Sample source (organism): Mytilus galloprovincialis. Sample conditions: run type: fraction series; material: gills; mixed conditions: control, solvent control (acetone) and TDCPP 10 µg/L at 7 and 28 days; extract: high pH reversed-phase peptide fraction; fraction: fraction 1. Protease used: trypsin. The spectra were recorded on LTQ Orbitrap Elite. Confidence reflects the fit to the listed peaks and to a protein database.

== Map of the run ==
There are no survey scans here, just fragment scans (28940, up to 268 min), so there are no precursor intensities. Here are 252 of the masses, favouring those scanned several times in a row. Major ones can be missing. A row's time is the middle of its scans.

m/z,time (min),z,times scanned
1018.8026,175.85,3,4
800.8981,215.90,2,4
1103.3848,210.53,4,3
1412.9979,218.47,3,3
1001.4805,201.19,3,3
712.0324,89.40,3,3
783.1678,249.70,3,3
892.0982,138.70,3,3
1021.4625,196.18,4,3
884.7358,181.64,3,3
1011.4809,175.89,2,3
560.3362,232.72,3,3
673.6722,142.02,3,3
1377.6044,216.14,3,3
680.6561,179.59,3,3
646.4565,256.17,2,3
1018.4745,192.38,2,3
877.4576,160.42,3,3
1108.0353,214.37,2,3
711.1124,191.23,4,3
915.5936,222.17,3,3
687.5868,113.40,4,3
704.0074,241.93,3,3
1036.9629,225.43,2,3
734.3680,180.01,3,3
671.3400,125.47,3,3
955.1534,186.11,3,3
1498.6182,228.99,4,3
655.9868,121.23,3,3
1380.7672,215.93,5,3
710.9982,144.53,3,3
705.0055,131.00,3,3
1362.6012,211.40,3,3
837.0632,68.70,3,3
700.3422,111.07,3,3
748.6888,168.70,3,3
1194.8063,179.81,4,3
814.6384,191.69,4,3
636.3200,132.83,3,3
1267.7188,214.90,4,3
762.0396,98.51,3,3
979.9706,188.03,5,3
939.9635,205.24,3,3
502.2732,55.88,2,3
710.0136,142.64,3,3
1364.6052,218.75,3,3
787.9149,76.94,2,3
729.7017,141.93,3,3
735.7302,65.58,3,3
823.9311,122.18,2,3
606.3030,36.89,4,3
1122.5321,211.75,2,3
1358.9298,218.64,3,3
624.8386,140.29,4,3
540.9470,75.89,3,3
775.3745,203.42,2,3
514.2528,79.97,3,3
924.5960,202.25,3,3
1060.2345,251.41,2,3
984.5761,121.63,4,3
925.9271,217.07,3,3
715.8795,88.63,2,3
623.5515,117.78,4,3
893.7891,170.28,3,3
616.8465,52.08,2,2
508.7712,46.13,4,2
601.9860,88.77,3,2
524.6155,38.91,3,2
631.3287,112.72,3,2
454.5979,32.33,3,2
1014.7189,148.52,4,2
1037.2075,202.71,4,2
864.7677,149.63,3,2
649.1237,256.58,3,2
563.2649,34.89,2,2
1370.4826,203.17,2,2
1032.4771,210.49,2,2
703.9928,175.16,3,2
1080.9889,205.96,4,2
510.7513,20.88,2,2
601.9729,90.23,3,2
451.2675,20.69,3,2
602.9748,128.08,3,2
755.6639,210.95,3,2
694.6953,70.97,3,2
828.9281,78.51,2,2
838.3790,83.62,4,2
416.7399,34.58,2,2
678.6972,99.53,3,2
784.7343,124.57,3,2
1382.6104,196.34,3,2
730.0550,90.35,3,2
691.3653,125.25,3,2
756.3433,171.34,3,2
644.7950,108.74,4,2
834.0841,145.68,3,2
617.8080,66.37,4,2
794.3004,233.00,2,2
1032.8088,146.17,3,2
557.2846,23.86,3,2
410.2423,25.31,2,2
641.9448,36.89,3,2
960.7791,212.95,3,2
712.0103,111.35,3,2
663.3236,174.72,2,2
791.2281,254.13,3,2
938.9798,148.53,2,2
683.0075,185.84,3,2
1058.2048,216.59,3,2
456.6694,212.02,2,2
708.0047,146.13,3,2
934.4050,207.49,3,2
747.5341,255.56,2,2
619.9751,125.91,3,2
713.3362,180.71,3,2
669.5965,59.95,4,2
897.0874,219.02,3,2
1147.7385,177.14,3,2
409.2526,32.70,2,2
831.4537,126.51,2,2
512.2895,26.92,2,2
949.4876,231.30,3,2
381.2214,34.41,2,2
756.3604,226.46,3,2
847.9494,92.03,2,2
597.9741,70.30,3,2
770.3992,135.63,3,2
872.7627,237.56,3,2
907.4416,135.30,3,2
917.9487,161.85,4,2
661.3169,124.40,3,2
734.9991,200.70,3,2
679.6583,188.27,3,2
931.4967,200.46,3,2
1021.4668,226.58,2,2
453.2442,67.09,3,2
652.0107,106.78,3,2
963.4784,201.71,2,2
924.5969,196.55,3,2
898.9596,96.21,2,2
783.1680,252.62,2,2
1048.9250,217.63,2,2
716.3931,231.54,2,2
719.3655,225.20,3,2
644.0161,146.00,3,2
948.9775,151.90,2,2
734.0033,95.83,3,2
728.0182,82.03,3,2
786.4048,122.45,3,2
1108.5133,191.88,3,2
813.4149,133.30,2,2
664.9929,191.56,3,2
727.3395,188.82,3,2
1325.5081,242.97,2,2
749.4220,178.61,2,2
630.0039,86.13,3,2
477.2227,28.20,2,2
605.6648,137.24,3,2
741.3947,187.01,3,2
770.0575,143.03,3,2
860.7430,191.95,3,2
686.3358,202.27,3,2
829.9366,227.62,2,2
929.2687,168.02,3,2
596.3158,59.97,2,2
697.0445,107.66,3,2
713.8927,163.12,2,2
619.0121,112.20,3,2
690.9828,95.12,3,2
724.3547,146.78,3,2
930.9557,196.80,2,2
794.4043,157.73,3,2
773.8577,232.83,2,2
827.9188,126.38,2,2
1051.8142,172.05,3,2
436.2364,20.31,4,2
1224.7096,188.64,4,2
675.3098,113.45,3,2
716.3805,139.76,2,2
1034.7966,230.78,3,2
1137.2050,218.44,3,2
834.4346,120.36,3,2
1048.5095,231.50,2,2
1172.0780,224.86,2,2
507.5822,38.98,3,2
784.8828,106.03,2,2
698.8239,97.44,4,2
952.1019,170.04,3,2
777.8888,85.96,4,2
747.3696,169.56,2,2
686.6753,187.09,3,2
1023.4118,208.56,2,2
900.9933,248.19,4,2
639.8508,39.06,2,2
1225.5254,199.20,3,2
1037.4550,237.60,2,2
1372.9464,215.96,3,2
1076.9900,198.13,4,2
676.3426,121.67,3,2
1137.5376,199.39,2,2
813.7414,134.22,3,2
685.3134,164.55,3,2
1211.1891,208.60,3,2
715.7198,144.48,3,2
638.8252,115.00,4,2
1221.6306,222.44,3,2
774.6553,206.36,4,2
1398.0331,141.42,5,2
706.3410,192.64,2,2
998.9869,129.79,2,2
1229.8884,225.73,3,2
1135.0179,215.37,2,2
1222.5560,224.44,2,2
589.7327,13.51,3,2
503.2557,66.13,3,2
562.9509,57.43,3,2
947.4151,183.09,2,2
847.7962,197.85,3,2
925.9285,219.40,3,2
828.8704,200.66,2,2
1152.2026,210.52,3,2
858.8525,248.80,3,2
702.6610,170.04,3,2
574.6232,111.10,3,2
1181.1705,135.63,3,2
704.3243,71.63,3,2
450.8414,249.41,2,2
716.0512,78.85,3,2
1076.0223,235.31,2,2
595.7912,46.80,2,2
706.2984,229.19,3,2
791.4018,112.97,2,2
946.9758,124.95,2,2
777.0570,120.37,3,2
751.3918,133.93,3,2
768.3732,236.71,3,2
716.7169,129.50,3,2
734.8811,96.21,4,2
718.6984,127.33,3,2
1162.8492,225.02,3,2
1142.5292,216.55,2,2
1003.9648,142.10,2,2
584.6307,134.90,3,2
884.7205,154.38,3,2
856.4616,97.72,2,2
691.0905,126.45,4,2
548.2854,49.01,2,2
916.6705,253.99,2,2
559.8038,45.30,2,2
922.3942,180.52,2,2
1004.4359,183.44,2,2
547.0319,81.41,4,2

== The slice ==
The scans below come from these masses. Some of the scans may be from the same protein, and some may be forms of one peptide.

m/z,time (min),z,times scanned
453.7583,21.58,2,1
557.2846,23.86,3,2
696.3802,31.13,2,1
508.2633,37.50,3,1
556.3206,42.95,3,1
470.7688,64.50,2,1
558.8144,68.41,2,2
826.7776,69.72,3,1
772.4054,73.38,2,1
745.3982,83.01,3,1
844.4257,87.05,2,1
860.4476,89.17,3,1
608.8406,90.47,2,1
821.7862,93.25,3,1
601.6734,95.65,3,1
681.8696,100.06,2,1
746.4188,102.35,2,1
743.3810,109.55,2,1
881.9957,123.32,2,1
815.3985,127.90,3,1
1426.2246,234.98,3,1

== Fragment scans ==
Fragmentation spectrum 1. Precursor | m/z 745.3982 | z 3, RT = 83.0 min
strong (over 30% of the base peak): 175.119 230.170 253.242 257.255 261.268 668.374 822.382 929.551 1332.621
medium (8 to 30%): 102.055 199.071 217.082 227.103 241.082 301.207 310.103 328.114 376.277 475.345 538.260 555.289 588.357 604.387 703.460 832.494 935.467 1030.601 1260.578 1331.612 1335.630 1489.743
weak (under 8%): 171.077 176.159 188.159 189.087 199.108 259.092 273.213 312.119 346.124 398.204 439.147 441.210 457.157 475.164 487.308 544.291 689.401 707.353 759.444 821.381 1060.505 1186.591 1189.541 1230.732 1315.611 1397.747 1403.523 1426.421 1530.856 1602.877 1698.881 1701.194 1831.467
Proposed sequence: ESEEAATEK(tmt)TPEVEVK(tmt) (confidence 0.99)
Marked peaks:
a1	102.06
a2	189.09
b2-H2O	199.07
b2	217.08
cleaved tag	230.17
b3-H2O	328.11
b3	346.12
y1	376.28
b4-H2O	457.16
b4	475.16
y2	475.35
int TEK(tmt)	588.36
y3	604.39
int TEK(tmt)T	689.40
y4	703.46
y5	832.49
y6	929.55
y7	1030.60
b9-H2O	1186.59

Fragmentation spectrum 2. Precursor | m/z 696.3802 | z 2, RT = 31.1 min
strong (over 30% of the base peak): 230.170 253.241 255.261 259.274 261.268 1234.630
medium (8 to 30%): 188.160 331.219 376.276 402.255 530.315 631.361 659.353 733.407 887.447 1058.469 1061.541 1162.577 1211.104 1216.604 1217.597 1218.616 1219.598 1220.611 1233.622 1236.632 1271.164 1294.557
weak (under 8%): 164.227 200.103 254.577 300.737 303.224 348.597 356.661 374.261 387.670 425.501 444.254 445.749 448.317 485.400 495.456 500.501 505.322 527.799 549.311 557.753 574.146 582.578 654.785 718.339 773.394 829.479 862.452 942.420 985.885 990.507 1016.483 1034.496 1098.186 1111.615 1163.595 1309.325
Proposed sequence: (tmt)-TAQENNEK(tmt) (confidence 0.99)
Marked peaks:
cleaved tag	230.17
a1	303.22
b1	331.22
a2	374.26
y1	376.28
b2	402.26
y2	505.32
b3	530.32
a4	631.36
b4	659.35
y4	733.41
b5	773.39
y5	862.45
b6	887.45
y6	990.51
b7	1016.48
y7	1061.54

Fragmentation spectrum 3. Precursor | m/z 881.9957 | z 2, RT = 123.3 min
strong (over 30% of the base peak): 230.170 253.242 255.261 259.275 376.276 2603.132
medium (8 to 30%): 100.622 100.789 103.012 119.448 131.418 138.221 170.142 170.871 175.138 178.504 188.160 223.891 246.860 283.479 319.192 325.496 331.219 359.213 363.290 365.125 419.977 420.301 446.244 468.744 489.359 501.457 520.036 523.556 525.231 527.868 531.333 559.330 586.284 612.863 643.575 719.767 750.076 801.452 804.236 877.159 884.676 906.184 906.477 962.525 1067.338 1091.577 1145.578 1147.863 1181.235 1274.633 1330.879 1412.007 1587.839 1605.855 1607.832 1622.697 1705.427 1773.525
Proposed sequence: (tmt)-ESLLETNEEIK(tmt) (confidence 0.99)
Marked peaks:
cleaved tag	230.17
a1	331.22
b1	359.21
y1	376.28
b2	446.24
y2	489.36
a3	531.33
b3	559.33
b5	801.45
y7	1091.58
b8	1145.58
b9	1274.63

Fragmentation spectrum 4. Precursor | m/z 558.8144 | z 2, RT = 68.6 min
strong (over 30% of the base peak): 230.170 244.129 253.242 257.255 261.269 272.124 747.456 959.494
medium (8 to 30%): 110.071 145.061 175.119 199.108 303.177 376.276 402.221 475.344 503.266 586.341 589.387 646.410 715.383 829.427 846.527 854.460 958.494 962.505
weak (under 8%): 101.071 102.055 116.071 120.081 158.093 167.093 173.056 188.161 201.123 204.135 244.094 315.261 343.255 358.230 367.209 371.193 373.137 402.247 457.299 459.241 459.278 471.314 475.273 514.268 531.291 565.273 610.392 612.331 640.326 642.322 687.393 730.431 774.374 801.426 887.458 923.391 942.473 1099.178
Proposed sequence: (tmt)-LNEENLR (confidence 0.75)
Marked peaks:
Imm-E	102.06
y1-NH3	158.09
y1	175.12
cleaved tag	230.17
a1	315.26
b1	343.26
y3	402.25
b2	457.30
y4-NH3	514.27
y4	531.29
b3	586.34
y5-H2O	642.32
a4	687.39
b4	715.38
y6	774.37
b5	829.43

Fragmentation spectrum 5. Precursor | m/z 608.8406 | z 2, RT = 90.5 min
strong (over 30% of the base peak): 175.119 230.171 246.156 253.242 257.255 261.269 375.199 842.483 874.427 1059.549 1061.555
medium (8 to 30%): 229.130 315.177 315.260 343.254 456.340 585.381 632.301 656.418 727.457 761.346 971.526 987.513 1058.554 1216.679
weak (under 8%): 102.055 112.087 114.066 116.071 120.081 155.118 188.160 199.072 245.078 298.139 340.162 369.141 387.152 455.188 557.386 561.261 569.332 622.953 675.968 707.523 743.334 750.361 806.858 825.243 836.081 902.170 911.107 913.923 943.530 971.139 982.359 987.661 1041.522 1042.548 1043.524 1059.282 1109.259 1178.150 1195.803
Proposed sequence: (tmt)-LIEAADEAR (confidence 0.99)
Marked peaks:
Imm-E	102.06
Imm-R-NH3	112.09
y1	175.12
y2-NH3	229.13
cleaved tag	230.17
int DE	245.08
y2	246.16
a1	315.26
b1	343.25
y3	375.20
int EAAD	387.15
b2	456.34
a3	557.39
y5	561.26
b3	585.38
y6	632.30
b4	656.42
b5	727.46
y7-H2O	743.33
y7	761.35
b6	842.48
y8	874.43
a7	943.53
b7	971.53
precursor	1216.68

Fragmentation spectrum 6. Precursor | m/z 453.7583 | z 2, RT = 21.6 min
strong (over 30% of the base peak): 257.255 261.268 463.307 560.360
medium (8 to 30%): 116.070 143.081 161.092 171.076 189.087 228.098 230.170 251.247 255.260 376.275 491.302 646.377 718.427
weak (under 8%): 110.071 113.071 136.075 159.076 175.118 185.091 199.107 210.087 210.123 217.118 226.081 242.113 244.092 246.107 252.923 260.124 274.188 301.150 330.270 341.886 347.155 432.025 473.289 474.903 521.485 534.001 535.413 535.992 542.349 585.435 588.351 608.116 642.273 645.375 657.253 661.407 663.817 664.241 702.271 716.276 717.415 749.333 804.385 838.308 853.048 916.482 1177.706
Proposed sequence: STGTPSK(tmt) (confidence 0.98)
Marked peaks:
int TG	159.08
a2	161.09
b2-H2O	171.08
int PS	185.09
b2	189.09
int TP	199.11
b3-H2O	228.10
cleaved tag	230.17
int TGT-H2O	242.11
b3	246.11
int TGT	260.12
b4	347.16
y1	376.28
y2	463.31
y3-H2O	542.35
y3	560.36
y4	661.41
y5	718.43

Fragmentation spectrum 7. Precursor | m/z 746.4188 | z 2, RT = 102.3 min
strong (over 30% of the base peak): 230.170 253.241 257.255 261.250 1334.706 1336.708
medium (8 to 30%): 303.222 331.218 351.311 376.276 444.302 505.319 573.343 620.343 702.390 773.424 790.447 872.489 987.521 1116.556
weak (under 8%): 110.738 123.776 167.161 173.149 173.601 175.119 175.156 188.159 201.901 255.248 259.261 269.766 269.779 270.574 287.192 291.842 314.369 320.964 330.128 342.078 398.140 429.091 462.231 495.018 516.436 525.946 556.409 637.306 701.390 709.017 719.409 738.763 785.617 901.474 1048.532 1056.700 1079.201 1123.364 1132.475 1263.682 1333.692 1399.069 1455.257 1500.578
Proposed sequence: (tmt)-TIEEAVDEK(tmt) (confidence 0.99)
Marked peaks:
cleaved tag	230.17
a1	303.22
int EEA	330.13
b1	331.22
y1	376.28
b2	444.30
y2	505.32
b3	573.34
y3	620.34
y4-H2O	701.39
b4	702.39
y4	719.41
b5	773.42
y5	790.45
b6	872.49
y6-H2O	901.47
b7	987.52
y7	1048.53
b8	1116.56

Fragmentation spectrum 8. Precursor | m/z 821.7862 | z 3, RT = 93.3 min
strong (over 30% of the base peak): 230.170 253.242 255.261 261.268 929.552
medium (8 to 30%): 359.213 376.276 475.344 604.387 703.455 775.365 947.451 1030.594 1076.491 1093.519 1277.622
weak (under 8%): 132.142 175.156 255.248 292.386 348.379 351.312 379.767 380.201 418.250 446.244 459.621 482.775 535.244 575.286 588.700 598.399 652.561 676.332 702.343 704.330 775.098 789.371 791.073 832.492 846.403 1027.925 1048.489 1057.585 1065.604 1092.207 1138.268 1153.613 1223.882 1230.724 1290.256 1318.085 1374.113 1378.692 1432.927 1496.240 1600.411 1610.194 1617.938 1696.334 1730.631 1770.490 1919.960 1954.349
Relative to scan 1, this peptide measures about 229.16 Da heavier. Recurring here: that scan's y1, y2, y3, y4, y5, y6 and y7. Moved by the same mass: that scan's b2 to 446.24, b3 to 575.29, b4 to 704.33.
Proposed sequence: (tmt)-ESEEAATEK(tmt)TPEVEVK(tmt) (confidence 0.99)
Marked peaks:
cleaved tag	230.17
b1	359.21
y1	376.28
a2	418.25
b2	446.24
y2	475.34
b3	575.29
y3	604.39
a4	676.33
y4	703.46
b4	704.33
b5	775.37
y5	832.49
b6	846.40
y6	929.55
b7	947.45
y7	1030.59
b8	1076.49
y10	1617.94

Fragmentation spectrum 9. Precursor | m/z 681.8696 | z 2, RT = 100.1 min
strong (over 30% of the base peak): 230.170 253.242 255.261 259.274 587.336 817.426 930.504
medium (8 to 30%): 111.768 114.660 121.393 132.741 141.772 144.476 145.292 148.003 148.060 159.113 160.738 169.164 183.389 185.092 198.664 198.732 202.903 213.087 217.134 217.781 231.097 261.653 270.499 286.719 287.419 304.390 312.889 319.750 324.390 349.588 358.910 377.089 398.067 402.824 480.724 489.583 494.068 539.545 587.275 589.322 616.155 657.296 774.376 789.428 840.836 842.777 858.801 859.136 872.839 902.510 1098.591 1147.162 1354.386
Proposed sequence: DNK(tmt)TELVSVE (confidence 0.55)
Marked peaks:
y1	148.06
cleaved tag	230.17
b3	587.34
a5	789.43
b5	817.43
a6	902.51
b6	930.50
b8-H2O	1098.59

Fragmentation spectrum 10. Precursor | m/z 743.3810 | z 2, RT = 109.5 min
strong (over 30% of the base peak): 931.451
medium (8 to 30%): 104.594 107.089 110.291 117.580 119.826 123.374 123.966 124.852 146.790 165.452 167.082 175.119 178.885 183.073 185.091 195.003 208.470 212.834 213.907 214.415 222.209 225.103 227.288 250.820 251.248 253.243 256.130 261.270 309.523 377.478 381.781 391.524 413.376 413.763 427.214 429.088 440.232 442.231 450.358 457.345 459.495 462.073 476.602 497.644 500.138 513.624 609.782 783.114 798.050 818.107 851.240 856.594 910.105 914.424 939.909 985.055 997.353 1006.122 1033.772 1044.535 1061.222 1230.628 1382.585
Proposed sequence: not identified

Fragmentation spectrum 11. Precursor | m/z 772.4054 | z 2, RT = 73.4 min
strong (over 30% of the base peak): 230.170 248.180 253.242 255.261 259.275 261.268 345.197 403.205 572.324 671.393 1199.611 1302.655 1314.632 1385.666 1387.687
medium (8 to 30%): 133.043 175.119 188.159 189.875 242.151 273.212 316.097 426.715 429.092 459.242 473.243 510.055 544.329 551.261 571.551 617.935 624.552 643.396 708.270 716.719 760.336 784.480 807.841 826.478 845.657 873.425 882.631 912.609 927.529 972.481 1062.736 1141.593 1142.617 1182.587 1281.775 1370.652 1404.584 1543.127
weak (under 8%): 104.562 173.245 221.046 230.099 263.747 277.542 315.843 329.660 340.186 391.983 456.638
Proposed sequence: (tmt)-N(deam)NIVIQNDNNR (confidence 0.99)
Marked peaks:
y1	175.12
cleaved tag	230.17
b1	345.20
y3	403.21
b2	459.24
a3	544.33
b3	572.32
a4	643.40
b4	671.39
y6	760.34
b5	784.48
y7	873.43
y8	972.48
b8	1141.59
y10-NH3	1182.59
y10	1199.61

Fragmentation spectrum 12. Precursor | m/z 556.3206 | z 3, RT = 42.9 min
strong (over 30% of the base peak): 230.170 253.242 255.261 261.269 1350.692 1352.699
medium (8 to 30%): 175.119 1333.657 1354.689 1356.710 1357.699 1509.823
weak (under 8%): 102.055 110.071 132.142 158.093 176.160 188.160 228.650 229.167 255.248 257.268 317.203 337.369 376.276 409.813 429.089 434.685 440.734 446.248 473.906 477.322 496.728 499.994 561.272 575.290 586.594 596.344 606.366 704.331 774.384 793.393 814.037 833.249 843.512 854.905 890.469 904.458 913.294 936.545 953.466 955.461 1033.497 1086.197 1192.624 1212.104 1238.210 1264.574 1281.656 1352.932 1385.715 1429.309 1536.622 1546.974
Proposed sequence: (tmt)-SEEEK(tmt)ETK(tmt) (confidence 0.90)
Marked peaks:
Imm-E	102.06
cleaved tag	230.17
b1	317.20
y1	376.28
b2	446.25
y2	477.32
b3	575.29
y3	606.37
b4	704.33

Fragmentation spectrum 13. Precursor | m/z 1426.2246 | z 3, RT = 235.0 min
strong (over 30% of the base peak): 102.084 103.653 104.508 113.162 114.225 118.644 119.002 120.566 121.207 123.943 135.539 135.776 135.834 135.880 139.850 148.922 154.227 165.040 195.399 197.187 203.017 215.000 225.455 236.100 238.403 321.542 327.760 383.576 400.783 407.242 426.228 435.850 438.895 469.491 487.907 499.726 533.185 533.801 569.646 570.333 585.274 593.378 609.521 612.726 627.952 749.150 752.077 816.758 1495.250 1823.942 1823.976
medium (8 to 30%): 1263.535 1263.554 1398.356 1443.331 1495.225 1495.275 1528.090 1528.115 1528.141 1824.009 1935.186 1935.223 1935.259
Proposed sequence: not identified

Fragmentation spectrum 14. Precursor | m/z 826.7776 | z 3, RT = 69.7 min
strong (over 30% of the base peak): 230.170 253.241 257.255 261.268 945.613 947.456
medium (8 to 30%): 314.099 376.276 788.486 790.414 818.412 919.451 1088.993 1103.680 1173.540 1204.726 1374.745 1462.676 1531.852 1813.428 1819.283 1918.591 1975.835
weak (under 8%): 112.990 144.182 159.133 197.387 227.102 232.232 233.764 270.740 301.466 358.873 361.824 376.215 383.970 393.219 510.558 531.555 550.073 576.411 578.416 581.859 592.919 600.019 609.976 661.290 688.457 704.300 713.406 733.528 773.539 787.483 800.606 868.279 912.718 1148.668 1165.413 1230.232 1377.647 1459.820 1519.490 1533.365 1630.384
Proposed sequence: (ac)-SDSEK(tmt)EPETTSAPDK(tmt)K(tmt) (confidence 0.99)
Marked peaks:
cleaved tag	230.17
b3-H2O	314.10
y1	376.28
int EK(tmt)EP	713.41
y2	733.53
a5	790.41
b5	818.41
a6	919.45
y4	945.61
b6	947.46
y6	1103.68
b8	1173.54
y7	1204.73
b11	1462.68
y10	1531.85

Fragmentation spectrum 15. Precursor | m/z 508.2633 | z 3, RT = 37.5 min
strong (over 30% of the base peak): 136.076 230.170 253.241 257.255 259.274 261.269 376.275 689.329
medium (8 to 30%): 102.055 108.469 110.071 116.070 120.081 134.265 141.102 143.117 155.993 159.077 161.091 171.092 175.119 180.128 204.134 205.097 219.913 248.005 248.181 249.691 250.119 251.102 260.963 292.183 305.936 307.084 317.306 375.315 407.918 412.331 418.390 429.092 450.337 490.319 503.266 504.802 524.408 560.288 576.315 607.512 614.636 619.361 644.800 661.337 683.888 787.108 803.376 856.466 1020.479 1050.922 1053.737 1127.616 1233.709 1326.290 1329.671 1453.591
Proposed sequence: (tmt)-GTDGENTENK(tmt) (confidence 0.99)
Marked peaks:
Imm-E	102.06
y1-NH3²⁺	180.13
cleaved tag	230.17
y1	376.28
y2	490.32
b3	503.27
b4	560.29
y3	619.36
a5	661.34
b5	689.33
b6	803.38

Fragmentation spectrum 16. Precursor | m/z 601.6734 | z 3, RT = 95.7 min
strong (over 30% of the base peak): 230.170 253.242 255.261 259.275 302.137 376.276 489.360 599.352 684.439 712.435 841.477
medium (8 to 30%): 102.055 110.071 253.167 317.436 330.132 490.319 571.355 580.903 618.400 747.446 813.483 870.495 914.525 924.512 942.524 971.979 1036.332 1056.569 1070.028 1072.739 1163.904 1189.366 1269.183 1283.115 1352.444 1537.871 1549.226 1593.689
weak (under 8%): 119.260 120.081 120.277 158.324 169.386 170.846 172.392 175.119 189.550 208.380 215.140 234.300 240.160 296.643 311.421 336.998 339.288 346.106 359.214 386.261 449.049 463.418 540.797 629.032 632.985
Compared with scan 3, the neutral mass is about 40.02 Da heavier. Shared peaks include scan 3's y1 and y2. Shifted by that mass: scan 3's b3 to 599.35 (b5 here), b5 to 841.48 (b7 here).
Proposed sequence: LRESLLETNEEIK(tmt) (confidence 0.99)
Marked peaks:
Imm-E	102.06
cleaved tag	230.17
b2-NH3	253.17
y1	376.28
y2	489.36
a5	571.36
b5	599.35
y3	618.40
a6	684.44
b6	712.44
y4	747.45
a7	813.48
b7	841.48
a8	914.53
b8-H2O	924.51
b8	942.52
b9	1056.57

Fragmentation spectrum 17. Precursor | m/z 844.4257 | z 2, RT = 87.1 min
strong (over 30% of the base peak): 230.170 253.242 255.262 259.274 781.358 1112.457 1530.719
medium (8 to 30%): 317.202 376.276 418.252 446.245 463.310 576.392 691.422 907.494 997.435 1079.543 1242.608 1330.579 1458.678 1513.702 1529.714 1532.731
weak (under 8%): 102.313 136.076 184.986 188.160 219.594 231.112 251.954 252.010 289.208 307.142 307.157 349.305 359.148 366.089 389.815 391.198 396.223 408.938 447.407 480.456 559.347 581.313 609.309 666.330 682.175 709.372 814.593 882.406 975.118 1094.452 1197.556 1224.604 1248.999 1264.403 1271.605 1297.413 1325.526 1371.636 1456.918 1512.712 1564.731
Proposed sequence: (tmt)-SEYGDTDDISK(tmt) (confidence 0.99)
Marked peaks:
Imm-Y	136.08
cleaved tag	230.17
a1	289.21
b1	317.20
y1	376.28
a2	418.25
b2	446.25
y2	463.31
y3	576.39
a3	581.31
b3	609.31
b4	666.33
y4	691.42
b5	781.36
b6	882.41
y6	907.49
b7	997.44
y8	1079.54
b8-H2O	1094.45
b8	1112.46
y9-H2O	1224.60
y9	1242.61

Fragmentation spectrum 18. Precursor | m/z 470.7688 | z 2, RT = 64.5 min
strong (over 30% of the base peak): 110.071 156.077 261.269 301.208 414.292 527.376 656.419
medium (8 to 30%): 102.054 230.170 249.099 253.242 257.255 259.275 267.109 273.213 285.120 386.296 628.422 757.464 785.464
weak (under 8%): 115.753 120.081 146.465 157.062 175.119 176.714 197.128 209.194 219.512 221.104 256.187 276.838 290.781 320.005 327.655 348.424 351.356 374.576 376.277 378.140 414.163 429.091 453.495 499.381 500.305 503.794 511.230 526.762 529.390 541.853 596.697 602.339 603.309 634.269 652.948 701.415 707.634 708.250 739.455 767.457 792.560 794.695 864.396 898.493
Proposed sequence: unknown

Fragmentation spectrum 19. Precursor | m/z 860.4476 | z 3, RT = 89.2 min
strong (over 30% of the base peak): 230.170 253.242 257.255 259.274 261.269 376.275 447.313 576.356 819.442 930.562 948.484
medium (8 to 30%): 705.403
Proposed sequence: (tmt)-K(tmt)IDDVEESEQENEEAK(tmt) (confidence 0.90)
Marked peaks:
cleaved tag	230.17
y1	376.28
y2	447.31
y3	576.36
y4	705.40
y5	819.44
b4	930.56
y6	948.48

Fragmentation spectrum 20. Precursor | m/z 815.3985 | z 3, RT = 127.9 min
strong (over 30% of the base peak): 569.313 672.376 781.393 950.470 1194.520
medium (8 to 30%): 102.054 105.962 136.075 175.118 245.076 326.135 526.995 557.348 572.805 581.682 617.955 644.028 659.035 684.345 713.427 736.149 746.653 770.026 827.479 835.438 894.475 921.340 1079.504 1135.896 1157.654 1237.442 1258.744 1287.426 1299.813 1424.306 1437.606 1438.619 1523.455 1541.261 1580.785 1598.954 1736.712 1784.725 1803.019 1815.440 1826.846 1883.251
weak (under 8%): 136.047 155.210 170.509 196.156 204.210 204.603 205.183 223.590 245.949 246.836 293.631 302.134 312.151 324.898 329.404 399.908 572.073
Proposed sequence: (tmt)-EVVDYDEDENILPDGTVHR (confidence 0.99)
Marked peaks:
Imm-E	102.05
Imm-Y	136.08
y1	175.12
int DE	245.08
b3	557.35
y5	569.31
b4	672.38
y6	684.35
y7	781.39
b5	835.44
y8	894.48
b6	950.47
b7	1079.50
b10	1437.61
b10 isotope	1438.62

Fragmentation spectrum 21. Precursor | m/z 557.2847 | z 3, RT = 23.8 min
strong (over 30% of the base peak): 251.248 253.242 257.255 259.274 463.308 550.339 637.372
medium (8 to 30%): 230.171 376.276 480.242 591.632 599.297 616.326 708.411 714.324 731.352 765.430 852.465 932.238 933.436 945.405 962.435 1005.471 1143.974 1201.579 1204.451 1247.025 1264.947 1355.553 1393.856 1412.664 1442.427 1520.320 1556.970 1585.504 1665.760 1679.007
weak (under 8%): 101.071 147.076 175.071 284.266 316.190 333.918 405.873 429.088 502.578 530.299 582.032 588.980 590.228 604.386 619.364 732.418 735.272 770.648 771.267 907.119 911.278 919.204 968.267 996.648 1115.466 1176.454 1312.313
Proposed sequence: (tmt)-RDDDSSGASSSK(tmt) (confidence 0.99)
Marked peaks:
cleaved tag	230.17
y1	376.28
y2	463.31
y3	550.34
b3-NH3	599.30
b3	616.33
y4-H2O	619.36
y4	637.37
y5	708.41
b4-NH3	714.32
b4	731.35
y6	765.43
y7	852.47
b7-NH3	945.41
b7	962.44

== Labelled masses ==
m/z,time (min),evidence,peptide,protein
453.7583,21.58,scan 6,STGTPSK(tmt),Endonuclease/exonuclease/phosphatase domain-containing protein (A0A8B6C964)
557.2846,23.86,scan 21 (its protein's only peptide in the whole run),(tmt)-RDDDSSGASSSK(tmt),Cullin 3 (A0A8B6EPH2) (rests on one peptide)
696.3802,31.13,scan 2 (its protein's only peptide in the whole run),(tmt)-TAQENNEK(tmt),Dynactin 2 (A0A8B6GFK9) (rests on one peptide)
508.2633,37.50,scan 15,(tmt)-GTDGENTENK(tmt),Creatine kinase (A0A8B6CKS3)
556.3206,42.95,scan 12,(tmt)-SEEEK(tmt)ETK(tmt),Endonuclease/exonuclease/phosphatase domain-containing protein (A0A8B6C964)
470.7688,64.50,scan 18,unknown,-
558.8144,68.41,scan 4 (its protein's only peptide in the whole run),(tmt)-LNEENLR (uncertain),"ATPase family AAA domain-containing protein 3A/B (A0A8B6EWB3), if the peptide is right (rests on one peptide)"
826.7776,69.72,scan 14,(ac)-SDSEK(tmt)EPETTSAPDK(tmt)K(tmt),Y-box-binding protein 1 (A0A8B6CIF3)
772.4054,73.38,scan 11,(tmt)-N(deam)NIVIQNDNNR,Endoplasmic reticulum chaperone BIP (A0A8B6DZ82)
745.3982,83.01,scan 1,ESEEAATEK(tmt)TPEVEVK(tmt),Endonuclease/exonuclease/phosphatase domain-containing protein (A0A8B6C964)
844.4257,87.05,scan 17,(tmt)-SEYGDTDDISK(tmt),methylmalonyl-CoA mutase (A0A8B6HIH7)
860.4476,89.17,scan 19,(tmt)-K(tmt)IDDVEESEQENEEAK(tmt),Endonuclease/exonuclease/phosphatase domain-containing protein (A0A8B6C964)
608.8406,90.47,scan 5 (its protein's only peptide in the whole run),(tmt)-LIEAADEAR,Glucosidase 2 subunit beta (A0A8B6BHJ8) (rests on one peptide)
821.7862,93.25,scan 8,(tmt)-ESEEAATEK(tmt)TPEVEVK(tmt),Endonuclease/exonuclease/phosphatase domain-containing protein (A0A8B6C964)
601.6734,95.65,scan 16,LRESLLETNEEIK(tmt),Uncharacterized protein (A0A8B6F9D5)
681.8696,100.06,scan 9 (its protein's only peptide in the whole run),DNK(tmt)TELVSVE (uncertain),"Dihydropteridine reductase (A0A8B6E8V1), if the peptide is right (rests on one peptide)"
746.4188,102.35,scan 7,(tmt)-TIEEAVDEK(tmt),Endoplasmic reticulum chaperone BIP (A0A8B6DZ82)
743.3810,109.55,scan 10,unknown,-
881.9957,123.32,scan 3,(tmt)-ESLLETNEEIK(tmt),Uncharacterized protein (A0A8B6F9D5)
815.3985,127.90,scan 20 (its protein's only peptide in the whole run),(tmt)-EVVDYDEDENILPDGTVHR,Uncharacterized protein (A0A8B6EPN5) (rests on one peptide)
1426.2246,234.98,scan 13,unknown,-

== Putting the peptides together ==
- Scans 1, 6, 8, 12 and 19: 4 peptides of Endonuclease/exonuclease/phosphatase domain-containing protein (MGAL_10B017030, A0A8B6C964). These scans cover residues 123-129, 247-262, 366-373 and 546-561 of its 994 residues.
- Scans 3 and 16: 2 peptides of Uncharacterized protein (MGAL_10B086824, A0A8B6F9D5). These scans cover residues 75-87 of its 159 residues.
- Scans 7 and 11: 2 peptides of Endoplasmic reticulum chaperone BIP (MGAL_10B043700, A0A8B6DZ82). These scans cover residues 572-582 and 643-651 of its 712 residues.